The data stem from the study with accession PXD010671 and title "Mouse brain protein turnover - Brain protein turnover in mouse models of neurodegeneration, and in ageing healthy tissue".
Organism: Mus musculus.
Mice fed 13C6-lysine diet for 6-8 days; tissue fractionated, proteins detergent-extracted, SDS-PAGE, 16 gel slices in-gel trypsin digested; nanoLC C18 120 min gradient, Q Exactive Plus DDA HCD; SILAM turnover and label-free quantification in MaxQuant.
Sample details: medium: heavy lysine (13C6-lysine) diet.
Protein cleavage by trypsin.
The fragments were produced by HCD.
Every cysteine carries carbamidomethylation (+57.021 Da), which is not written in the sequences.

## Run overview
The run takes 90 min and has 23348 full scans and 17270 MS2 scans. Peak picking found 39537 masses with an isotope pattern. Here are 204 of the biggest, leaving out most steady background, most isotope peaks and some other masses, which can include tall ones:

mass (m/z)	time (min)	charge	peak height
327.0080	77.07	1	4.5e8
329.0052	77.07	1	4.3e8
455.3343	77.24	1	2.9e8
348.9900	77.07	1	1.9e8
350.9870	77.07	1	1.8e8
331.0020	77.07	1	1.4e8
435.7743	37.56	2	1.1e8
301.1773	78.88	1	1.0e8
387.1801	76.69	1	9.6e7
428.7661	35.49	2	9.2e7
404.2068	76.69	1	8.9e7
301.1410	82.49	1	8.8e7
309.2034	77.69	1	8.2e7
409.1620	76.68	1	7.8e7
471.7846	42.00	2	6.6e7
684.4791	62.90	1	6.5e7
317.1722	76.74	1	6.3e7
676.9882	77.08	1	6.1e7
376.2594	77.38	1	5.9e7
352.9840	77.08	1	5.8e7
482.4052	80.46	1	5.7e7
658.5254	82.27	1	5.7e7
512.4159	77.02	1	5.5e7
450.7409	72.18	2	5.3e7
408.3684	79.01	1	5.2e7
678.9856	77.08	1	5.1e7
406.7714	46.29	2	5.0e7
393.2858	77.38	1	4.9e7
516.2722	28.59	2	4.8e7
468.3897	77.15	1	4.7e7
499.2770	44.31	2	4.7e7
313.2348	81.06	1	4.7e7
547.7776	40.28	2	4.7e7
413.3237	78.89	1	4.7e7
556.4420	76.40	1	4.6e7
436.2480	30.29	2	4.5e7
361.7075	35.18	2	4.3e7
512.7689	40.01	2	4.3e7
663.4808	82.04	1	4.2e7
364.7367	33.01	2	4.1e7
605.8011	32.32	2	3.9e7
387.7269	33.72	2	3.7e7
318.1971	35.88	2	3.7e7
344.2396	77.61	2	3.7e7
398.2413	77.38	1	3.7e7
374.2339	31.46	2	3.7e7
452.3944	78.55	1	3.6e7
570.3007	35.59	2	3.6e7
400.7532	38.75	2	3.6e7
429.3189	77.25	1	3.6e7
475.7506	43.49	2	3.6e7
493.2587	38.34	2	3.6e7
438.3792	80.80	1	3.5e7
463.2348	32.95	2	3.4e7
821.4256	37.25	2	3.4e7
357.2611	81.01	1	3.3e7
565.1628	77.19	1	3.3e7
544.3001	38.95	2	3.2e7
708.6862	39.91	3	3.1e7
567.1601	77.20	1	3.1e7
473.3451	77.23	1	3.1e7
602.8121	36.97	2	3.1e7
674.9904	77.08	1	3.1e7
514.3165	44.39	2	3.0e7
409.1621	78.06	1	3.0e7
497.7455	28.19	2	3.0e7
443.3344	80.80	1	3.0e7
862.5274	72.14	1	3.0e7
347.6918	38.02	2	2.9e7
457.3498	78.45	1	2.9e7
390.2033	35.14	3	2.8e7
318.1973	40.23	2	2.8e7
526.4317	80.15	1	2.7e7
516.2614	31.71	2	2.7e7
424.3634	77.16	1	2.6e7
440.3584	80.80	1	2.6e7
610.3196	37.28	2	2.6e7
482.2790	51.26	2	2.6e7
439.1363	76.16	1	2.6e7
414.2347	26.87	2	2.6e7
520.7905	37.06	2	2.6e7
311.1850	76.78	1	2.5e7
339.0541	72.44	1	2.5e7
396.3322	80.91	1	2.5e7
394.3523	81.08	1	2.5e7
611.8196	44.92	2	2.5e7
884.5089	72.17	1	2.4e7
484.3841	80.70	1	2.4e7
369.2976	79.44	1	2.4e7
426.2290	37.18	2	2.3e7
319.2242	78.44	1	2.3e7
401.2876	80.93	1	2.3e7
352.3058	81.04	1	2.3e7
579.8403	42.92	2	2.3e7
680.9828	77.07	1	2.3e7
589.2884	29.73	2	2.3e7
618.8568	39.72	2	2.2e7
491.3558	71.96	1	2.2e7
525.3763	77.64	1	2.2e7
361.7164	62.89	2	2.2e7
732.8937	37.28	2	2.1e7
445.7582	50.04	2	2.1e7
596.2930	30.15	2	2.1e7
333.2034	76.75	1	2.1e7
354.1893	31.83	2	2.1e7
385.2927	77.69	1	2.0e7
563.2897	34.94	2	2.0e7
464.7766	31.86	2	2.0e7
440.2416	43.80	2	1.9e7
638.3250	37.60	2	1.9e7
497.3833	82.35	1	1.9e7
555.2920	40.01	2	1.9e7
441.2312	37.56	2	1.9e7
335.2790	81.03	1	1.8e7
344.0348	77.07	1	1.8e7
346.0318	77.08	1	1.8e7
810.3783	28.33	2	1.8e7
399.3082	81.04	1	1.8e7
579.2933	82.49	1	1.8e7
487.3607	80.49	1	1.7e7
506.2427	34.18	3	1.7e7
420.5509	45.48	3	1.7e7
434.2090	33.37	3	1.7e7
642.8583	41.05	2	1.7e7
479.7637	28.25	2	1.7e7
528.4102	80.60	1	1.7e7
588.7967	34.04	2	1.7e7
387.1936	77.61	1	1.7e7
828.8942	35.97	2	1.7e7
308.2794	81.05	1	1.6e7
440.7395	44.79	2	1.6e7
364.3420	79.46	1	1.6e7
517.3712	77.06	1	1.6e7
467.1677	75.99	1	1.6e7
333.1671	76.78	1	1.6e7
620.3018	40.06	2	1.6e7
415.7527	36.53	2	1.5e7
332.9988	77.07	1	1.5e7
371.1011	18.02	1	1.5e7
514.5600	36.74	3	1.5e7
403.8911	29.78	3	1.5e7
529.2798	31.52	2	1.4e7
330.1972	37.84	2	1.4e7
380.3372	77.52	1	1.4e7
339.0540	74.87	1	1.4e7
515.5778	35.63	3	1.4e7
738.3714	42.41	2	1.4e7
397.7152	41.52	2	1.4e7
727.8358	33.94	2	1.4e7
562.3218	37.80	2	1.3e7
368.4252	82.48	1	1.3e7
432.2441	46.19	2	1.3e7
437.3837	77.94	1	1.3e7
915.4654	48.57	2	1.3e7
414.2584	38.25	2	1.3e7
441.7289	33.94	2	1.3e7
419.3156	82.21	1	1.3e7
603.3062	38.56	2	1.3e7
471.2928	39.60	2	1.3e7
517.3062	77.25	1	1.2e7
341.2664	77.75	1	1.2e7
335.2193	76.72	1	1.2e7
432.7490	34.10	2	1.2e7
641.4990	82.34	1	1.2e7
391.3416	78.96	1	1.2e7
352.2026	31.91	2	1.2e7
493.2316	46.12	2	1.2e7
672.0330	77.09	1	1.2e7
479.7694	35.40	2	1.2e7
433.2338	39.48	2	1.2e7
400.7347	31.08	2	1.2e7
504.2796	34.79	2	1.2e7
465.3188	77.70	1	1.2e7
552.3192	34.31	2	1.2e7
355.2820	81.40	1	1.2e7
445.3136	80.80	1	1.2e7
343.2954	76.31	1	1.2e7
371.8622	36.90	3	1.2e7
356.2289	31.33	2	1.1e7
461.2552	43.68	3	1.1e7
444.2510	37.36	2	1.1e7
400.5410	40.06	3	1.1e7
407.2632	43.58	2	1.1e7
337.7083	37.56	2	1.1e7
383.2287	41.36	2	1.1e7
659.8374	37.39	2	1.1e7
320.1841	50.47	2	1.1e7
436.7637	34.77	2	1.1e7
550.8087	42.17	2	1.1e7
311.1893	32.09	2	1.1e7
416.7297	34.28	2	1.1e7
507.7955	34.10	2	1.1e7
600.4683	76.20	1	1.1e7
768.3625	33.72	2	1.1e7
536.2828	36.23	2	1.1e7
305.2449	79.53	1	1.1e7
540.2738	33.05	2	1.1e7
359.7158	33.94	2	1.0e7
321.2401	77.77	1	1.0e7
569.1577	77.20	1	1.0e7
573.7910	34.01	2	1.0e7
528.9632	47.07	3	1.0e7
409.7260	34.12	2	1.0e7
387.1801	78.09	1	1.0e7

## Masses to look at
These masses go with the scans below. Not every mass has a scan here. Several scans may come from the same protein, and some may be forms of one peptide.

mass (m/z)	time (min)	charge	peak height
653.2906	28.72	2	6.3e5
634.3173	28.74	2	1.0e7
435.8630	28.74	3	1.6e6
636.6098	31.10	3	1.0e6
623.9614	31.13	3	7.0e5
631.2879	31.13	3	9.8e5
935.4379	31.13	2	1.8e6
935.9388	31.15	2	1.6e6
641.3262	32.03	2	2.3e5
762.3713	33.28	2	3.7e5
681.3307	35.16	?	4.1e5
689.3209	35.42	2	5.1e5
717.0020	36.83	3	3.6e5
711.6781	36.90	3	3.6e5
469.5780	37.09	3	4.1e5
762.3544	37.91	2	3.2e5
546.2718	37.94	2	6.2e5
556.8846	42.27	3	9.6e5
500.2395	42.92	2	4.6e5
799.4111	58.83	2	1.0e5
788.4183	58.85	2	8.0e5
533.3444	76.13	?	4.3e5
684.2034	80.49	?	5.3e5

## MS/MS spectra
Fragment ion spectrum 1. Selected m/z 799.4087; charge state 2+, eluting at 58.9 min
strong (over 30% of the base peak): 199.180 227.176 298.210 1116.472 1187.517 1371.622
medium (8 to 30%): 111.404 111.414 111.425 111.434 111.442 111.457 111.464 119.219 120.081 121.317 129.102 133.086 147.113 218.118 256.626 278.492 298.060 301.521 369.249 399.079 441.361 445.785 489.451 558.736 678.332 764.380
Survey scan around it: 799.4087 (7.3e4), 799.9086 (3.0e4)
Annotation:
147.11,y1+ +K
1116.47,y9+
558.74,y9++
1187.52,y10+ +A
1371.62,y12+ +AL
227.18,b2+ +IL
298.21,b3+ +A
129.10,y1-H2O+
199.18,a2+
369.25,internal-LALA
120.08,Imm-F
Matches:
  ILALAPTFEMNPMK, carrying a sodium ion in place of a proton (+21.982 Da) at an undetermined site - weak, 40%

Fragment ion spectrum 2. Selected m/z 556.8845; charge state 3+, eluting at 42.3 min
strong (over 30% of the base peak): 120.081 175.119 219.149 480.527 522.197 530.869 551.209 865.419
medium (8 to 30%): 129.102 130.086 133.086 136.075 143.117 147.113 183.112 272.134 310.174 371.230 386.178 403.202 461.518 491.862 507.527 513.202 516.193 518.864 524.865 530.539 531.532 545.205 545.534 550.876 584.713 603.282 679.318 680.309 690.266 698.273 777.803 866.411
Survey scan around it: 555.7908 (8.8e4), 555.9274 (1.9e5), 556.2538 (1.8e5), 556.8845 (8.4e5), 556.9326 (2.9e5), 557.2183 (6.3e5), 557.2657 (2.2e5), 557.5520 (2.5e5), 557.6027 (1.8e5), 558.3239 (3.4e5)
Annotation: -
Matches: no peptide assigned

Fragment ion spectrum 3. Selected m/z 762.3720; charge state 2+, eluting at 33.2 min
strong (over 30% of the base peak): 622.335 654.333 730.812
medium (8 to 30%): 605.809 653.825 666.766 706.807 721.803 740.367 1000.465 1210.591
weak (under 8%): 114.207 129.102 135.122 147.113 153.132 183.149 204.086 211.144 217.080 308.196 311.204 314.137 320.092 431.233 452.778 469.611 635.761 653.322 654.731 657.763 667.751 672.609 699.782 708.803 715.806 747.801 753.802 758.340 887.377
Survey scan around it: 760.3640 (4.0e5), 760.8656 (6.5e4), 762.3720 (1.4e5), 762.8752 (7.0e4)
Annotation:
153.13,y1+ +K(+6.02)
311.20,y3+ +SA
758.34,y7+
887.38,y8+ +E
1000.47,y9+ +I
1210.59,y11+ +PI
605.81,y11++
654.33,y12++ +P
217.08,b2+ +TD
314.14,b3+ +P
135.12,y1-H2O+
622.34,y12-CH4SO++
183.15,internal-PI-CO
211.14,internal-PI
308.20,internal-PPI
Matches:
  TDPPIIEGNM(+15.99)ESAK(+6.02) - very strong, 99%

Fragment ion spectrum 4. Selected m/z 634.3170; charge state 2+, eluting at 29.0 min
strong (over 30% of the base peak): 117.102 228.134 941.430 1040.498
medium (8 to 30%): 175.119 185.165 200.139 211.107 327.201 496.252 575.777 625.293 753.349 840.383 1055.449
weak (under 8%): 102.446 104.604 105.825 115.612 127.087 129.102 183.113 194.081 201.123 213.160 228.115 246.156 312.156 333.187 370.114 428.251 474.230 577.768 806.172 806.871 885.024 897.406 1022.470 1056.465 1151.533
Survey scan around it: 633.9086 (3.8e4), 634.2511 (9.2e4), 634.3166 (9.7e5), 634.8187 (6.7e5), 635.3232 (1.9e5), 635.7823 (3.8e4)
Annotation:
175.12,y1+ +R
246.16,y2+ +A
333.19,y3+ +S
496.25,y4+ +Y
625.29,y5+ +E
753.35,y6+ +Q
840.38,y7+ +S
941.43,y8+ +T
1040.50,y9+ +V
228.13,b2+ +VQ
327.20,b3+ +V
428.25,b4+ +T
1022.47,b9+
1151.53,y10-NH3+
575.78,y10-H2O++
211.11,b2-NH3+
200.14,a2+
183.11,internal-VT-H2O
201.12,internal-VT
Matches:
  VQVTSQEYSAR - very strong, 99%

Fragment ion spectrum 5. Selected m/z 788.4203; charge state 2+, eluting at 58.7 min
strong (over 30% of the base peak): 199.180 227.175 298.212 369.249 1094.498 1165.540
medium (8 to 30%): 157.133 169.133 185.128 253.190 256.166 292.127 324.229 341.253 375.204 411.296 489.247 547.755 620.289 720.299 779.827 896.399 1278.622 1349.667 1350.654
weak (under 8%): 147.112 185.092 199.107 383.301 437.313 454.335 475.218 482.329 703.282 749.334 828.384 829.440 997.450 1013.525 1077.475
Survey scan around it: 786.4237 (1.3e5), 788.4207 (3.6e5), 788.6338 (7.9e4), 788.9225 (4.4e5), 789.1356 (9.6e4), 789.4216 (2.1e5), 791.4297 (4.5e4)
Annotation:
147.11,y1+ +K
375.20,y3+ +PM
489.25,y4+ +N
620.29,y5+ +M
749.33,y6+ +E
896.40,y7+ +F
997.45,y8+ +T
1094.50,y9+ +P
547.76,y9++
1165.54,y10+ +A
1278.62,y11+ +L
1349.67,y12+ +A
227.18,b2+ +IL
298.21,b3+ +A
411.30,b4+ +L
482.33,b5+ +A
1077.48,y9-NH3+
199.18,a2+
383.30,a4+
454.34,a5+
157.13,internal-LA-CO
185.13,internal-LA
199.11,internal-PT
256.17,internal-ALA
369.25,internal-LALA
475.22,internal-PTFE
720.30,internal-PTFEMN
Matches:
  ILALAPTFEMNPMK - very strong, 99%

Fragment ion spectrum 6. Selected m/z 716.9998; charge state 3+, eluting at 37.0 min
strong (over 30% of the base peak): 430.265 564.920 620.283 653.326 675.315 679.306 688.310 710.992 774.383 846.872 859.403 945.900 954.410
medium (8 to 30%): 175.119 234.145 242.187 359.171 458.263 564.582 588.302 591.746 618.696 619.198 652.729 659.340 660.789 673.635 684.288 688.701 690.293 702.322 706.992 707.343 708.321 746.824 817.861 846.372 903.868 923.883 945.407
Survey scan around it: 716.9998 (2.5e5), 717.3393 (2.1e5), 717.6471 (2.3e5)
Annotation:
175.12,y1+ +R
675.32,y8+
774.38,y9+ +V
591.75,y13++
746.82,y16++ +PNV
817.86,y18++ +AA
846.37,y19++ +G
954.41,y21++ +TD
242.19,b2+ +IK
458.26,b4+ +TD
688.31,b14++
945.41,y21-H2O++
945.90,y21-NH3++
679.31,b14-H2O++
430.27,a4+
710.99,precursor-H2O+++
Matches:
  IKTDGAAPNVAPSDVGGGGGTNR and a calcium ion in place of two protons (+37.947 Da), position not fixed by the fragments - weak, 40%

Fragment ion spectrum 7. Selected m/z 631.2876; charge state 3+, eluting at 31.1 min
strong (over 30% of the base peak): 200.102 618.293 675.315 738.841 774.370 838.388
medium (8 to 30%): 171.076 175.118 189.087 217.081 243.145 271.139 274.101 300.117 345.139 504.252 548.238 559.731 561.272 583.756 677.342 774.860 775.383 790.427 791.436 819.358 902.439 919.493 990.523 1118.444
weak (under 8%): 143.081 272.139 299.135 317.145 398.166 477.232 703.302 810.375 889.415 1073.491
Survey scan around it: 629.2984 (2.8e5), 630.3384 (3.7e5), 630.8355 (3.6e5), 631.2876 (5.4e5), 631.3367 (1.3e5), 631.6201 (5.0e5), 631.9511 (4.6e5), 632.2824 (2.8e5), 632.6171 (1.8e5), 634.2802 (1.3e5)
Annotation: -
Matches: unassigned

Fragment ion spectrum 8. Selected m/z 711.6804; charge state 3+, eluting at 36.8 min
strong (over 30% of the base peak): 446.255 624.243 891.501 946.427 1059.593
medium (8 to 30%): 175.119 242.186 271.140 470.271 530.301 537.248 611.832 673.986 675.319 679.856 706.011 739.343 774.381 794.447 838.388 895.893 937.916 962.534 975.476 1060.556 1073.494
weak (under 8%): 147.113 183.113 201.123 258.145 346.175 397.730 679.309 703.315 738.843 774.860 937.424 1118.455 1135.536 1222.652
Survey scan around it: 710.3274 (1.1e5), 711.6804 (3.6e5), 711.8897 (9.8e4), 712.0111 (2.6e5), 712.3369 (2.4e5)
Annotation:
175.12,y1+ +R
675.32,y8+
774.38,y9+ +V
738.84,y16++
838.39,y19++ +GAA
895.89,y20++ +D
946.43,y21++ +T
673.99,y22+++ +K
242.19,b2+ +IK
258.15,b5++ +TDG
1222.65,b13+
611.83,b13++
937.42,y21-H2O++
937.92,y21-NH3++
706.01,precursor-NH3+++
271.14,internal-VGGG
Matches:
  IKTDGAAPNVAPSDVGGGGGTNR with a sodium ion in place of a proton (+21.982 Da); the site is not settled - weak, 40%

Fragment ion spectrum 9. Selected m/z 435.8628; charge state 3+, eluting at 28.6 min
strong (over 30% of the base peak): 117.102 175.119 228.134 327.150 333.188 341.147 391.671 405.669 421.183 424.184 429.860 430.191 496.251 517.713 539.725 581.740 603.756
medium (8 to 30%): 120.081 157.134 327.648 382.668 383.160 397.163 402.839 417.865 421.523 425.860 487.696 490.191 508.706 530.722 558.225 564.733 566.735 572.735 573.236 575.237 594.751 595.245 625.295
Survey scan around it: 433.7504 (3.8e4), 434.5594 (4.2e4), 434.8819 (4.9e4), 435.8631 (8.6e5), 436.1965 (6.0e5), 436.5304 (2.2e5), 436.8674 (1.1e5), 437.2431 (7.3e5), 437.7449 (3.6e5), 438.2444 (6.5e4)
Against scan 4, the neutral mass is about 37.95 Da heavier. Recurring here: that scan's b2+, y1+, y3+ and y4+.
Annotation:
175.12,y1+ +R
333.19,y3+ +SA
496.25,y4+ +Y
490.19,y8++
539.73,y9++ +V
603.76,y10++ +Q
402.84,y10+++
228.13,b2+ +VQ
530.72,y9-H2O++
594.75,y10-H2O++
595.25,y10-NH3++
429.86,precursor-H2O+++
430.19,precursor-NH3+++
Matches:
  VQVTSQEYSAR with a calcium ion in place of two protons (+37.947 Da); the site is not settled - strong, 90%

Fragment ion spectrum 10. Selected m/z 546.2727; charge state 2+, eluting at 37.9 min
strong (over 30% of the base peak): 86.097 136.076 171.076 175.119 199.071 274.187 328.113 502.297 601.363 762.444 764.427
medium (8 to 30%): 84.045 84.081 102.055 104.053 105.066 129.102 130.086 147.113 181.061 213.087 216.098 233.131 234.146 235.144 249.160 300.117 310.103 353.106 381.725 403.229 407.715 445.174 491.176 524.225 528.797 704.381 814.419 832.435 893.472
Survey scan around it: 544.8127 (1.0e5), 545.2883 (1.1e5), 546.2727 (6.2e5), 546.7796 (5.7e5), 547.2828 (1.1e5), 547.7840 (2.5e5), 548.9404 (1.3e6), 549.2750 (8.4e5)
Annotation:
175.12,y1+ +R
274.19,y2+ +V
403.23,y3+ +E
502.30,y4+ +V
601.36,y5+ +V
764.43,y6+ +Y
893.47,y7+ +E
199.07,b2+ +(+26.02)-DG
328.11,b3+ +E
491.18,b4+ +Y
181.06,b2-H2O+
310.10,b3-H2O+
171.08,a2+
300.12,a3+
84.05,Imm-E-H2O
102.06,Imm-E
136.08,Imm-Y
Matches:
  (+26.02)-DGEYVVEVR - strong, 85%

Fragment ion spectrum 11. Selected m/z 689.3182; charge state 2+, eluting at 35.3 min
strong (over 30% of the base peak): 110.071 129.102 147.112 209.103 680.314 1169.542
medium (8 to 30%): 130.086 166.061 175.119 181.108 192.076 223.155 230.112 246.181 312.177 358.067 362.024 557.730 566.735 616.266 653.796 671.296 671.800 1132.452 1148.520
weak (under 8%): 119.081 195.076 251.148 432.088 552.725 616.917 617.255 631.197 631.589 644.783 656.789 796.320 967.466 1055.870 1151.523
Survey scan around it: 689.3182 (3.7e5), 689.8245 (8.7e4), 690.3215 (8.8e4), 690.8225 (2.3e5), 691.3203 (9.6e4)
Annotation:
147.11,y1+ +K
246.18,y2+ +V
967.47,y10+
1169.54,y12+ +SD
653.80,y13++ +H
209.10,b2+ +AH
1132.45,b12+
566.74,b12++
616.27,b13++ +V
129.10,y1-H2O+
130.09,y1-NH3+
1151.52,y12-H2O+
557.73,b12-H2O++
181.11,a2+
680.31,precursor-H2O++
110.07,Imm-H
Matches:
  AHSDGGDGVVSQVK and a sodium ion in place of a proton (+21.982 Da), position not fixed by the fragments - weak, 40%

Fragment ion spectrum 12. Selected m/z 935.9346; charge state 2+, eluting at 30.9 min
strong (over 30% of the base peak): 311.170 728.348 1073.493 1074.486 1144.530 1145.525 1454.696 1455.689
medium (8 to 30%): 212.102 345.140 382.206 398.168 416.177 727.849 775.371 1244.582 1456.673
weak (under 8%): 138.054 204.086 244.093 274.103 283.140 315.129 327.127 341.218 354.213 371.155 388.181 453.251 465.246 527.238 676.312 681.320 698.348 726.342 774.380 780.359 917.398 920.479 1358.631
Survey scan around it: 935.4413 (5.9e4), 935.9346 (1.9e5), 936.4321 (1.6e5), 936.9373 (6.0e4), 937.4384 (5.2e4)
Annotation:
676.31,y8+
775.37,y9+ +V
1074.49,y12+ +PSD
1145.53,y13+ +A
1244.58,y14+ +V
1358.63,y15+ +N
1455.69,y16+ +P
728.35,y16++
274.10,b3+ +TDG
345.14,b4+ +A
416.18,b5+ +A
726.34,b8+ +PNV
327.13,b4-H2O+
398.17,b5-H2O+
780.36,b9-NH3+
388.18,a5+
698.35,a8+
212.10,internal-PN
244.09,internal-DGA
283.14,internal-APN
311.17,internal-PNV
315.13,internal-DGAA
371.16,internal-APSD
382.21,internal-APNV
Matches:
  TDGAAPNVAPSDVGGGGGTN(+0.98)R - moderate, 70%

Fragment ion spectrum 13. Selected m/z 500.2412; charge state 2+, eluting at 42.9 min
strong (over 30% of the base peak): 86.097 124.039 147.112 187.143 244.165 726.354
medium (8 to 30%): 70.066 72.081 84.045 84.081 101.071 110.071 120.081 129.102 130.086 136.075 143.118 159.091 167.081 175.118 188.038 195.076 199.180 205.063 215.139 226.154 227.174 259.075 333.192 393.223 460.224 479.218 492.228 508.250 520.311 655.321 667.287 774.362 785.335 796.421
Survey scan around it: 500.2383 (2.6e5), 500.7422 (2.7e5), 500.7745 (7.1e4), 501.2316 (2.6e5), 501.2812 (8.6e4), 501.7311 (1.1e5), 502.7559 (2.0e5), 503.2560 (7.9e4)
Annotation:
147.11,y1+ +K
333.19,y2+ +W
785.34,y6+
215.14,b2+ +TI
667.29,b6+
129.10,y1-H2O+
130.09,y1-NH3+
187.14,a2+
84.08,Imm-K-NH3
86.10,Imm-L/I
159.09,Imm-W
Matches:
  TILSDDWK with a sodium ion in place of a proton (+21.982 Da); the site is not settled - very weak, 35%

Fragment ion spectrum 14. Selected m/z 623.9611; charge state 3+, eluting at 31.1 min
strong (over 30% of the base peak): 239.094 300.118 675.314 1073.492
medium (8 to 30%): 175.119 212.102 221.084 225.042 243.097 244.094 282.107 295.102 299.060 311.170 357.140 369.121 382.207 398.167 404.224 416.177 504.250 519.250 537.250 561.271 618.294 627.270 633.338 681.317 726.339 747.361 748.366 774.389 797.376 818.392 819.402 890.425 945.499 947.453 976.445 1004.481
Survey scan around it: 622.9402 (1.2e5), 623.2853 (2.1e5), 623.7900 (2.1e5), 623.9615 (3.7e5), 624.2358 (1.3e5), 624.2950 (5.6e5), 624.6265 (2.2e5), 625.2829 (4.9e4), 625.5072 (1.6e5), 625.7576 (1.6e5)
Annotation:
175.12,y1+ +R
504.25,y5+
561.27,y6+ +G
618.29,y7+ +G
675.31,y8+ +G
774.39,y9+ +V
976.45,y11+ +SD
1073.49,y12+ +P
537.25,y12++
416.18,b5+
627.27,b7+ +PN
726.34,b8+ +V
797.38,b9+ +A
818.39,y19-H2O++
398.17,b5-H2O+
212.10,internal-PN
244.09,internal-DGA
282.11,internal-PSD-H2O
300.12,internal-PSD
311.17,internal-PNV
382.21,internal-APNV
Matches:
  TDGAAPNVAPSDVGGGGGTNR - very strong, 99%

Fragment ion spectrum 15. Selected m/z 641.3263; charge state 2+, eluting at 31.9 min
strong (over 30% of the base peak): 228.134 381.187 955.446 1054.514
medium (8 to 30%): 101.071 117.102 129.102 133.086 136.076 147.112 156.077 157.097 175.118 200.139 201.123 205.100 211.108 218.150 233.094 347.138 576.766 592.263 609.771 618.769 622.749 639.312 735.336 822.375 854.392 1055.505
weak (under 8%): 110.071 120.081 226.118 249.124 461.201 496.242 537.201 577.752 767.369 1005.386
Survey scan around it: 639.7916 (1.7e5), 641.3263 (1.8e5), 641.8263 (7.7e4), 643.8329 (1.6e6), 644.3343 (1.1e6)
Compared with scan 4, this peptide measures about 14.02 Da heavier. Recurring here: that scan's b2+, y1+ and y4+. Moved by the same mass: scan 4's y5+ to 639.31, y6+ to 767.37, y7+ to 854.39, y8+ to 955.45, y9+ to 1054.51.
Annotation:
175.12,y1+ +R
496.24,y4+ +YSA
639.31,y5+ +E(+14.02)
767.37,y6+ +Q
854.39,y7+ +S
955.45,y8+ +T
1054.51,y9+ +V
228.13,b2+ +VQ
211.11,b2-NH3+
200.14,a2+
201.12,internal-VT
101.07,Imm-Q
136.08,Imm-Y
Matches:
  VQVTSQE(+14.02)YSAR - strong, 90%

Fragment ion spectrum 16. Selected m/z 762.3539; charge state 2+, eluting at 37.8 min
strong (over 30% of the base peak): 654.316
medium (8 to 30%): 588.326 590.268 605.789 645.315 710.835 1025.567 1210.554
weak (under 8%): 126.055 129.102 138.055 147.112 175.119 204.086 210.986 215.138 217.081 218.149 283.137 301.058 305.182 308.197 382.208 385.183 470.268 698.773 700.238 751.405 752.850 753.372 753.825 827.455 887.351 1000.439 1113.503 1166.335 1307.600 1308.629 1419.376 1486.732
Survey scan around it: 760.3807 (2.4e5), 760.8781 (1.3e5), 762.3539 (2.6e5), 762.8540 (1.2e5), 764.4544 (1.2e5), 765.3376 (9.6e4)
Annotation:
147.11,y1+ +K
218.15,y2+ +A
305.18,y3+ +S
887.35,y8+
1000.44,y9+ +I
605.79,y11++ +PI
654.32,y12++ +P
217.08,b2+ +TD
129.10,y1-H2O+
645.32,y12-H2O++
308.20,internal-PPI
Matches:
  TDPPIIEGNMESAK and a sodium ion in place of a proton (+21.982 Da), position not fixed by the fragments - strong, 90%

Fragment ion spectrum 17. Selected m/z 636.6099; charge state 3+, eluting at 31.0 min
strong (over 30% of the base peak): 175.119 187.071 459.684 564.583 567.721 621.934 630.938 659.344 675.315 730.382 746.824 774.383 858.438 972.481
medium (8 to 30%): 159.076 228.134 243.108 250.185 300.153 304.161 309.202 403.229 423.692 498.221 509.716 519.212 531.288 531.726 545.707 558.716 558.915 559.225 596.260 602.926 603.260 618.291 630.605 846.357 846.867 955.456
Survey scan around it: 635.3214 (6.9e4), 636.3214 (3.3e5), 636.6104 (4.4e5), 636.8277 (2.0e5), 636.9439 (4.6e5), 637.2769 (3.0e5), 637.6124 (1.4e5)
Annotation:
175.12,y1+ +R
618.29,y7+
675.32,y8+ +G
774.38,y9+ +V
746.82,y16++
564.58,y19+++ +GAA
602.93,y20+++ +D
630.61,precursor-H2O+++
630.94,precursor-NH3+++
603.26,y20+++ 13C
Matches:
  TDGAAPNVAPSDVGGGGGTNR + a calcium ion in place of two protons (+37.947 Da) (site open) - weak, 40%

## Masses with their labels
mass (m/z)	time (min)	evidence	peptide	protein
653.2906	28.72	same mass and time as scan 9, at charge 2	VQVTSQEYSAR with a calcium ion in place of two protons (+37.947 Da); the site is not settled	Cntn1
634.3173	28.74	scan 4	VQVTSQEYSAR	Cntn1
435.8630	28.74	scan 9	VQVTSQEYSAR with a calcium ion in place of two protons (+37.947 Da); the site is not settled	Cntn1
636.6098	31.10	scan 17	TDGAAPNVAPSDVGGGGGTNR, carrying a calcium ion in place of two protons (+37.947 Da) at an undetermined site (only a guess)	Cntn1, if the peptide is right
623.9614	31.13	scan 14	TDGAAPNVAPSDVGGGGGTNR	Cntn1
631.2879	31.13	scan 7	unassigned	-
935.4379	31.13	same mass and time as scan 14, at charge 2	TDGAAPNVAPSDVGGGGGTNR	Cntn1
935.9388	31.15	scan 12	TDGAAPNVAPSDVGGGGGTN(+0.98)R (uncertain)	Cntn1, if the peptide is right
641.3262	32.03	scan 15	VQVTSQE(+14.02)YSAR	Cntn1
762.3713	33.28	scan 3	TDPPIIEGNM(+15.99)ESAK(+6.02)	Cntn1
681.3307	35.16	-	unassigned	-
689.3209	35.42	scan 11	AHSDGGDGVVSQVK and a sodium ion in place of a proton (+21.982 Da), position not fixed by the fragments (only a guess)	Cntn1, if the peptide is right
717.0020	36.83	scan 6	IKTDGAAPNVAPSDVGGGGGTNR, carrying a calcium ion in place of two protons (+37.947 Da) at an undetermined site (only a guess)	Cntn1, if the peptide is right
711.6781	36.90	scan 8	IKTDGAAPNVAPSDVGGGGGTNR, carrying a sodium ion in place of a proton (+21.982 Da) at an undetermined site (only a guess)	Cntn1, if the peptide is right
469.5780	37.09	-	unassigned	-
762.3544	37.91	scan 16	TDPPIIEGNMESAK + a sodium ion in place of a proton (+21.982 Da) (site open)	Cntn1
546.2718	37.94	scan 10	(+26.02)-DGEYVVEVR	Cntn1
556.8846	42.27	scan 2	unassigned	-
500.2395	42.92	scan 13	TILSDDWK with a sodium ion in place of a proton (+21.982 Da); the site is not settled (only a guess)	Cntn1, if the peptide is right
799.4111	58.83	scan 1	ILALAPTFEMNPMK with a sodium ion in place of a proton (+21.982 Da); the site is not settled (only a guess)	Cntn1, if the peptide is right
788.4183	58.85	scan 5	ILALAPTFEMNPMK	Cntn1
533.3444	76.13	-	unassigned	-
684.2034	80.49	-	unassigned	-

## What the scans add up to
- Scans 3, 4, 5, 9, 10, 14, 15 and 16: 5 peptides of Contactin-1 (Cntn1, P12960). These scans cover residues 408-421, 656-669, 703-723, 859-869 and 971-979 of its 1020 residues. Scans 1, 6, 8, 11, 12, 13 and 17 may belong here too.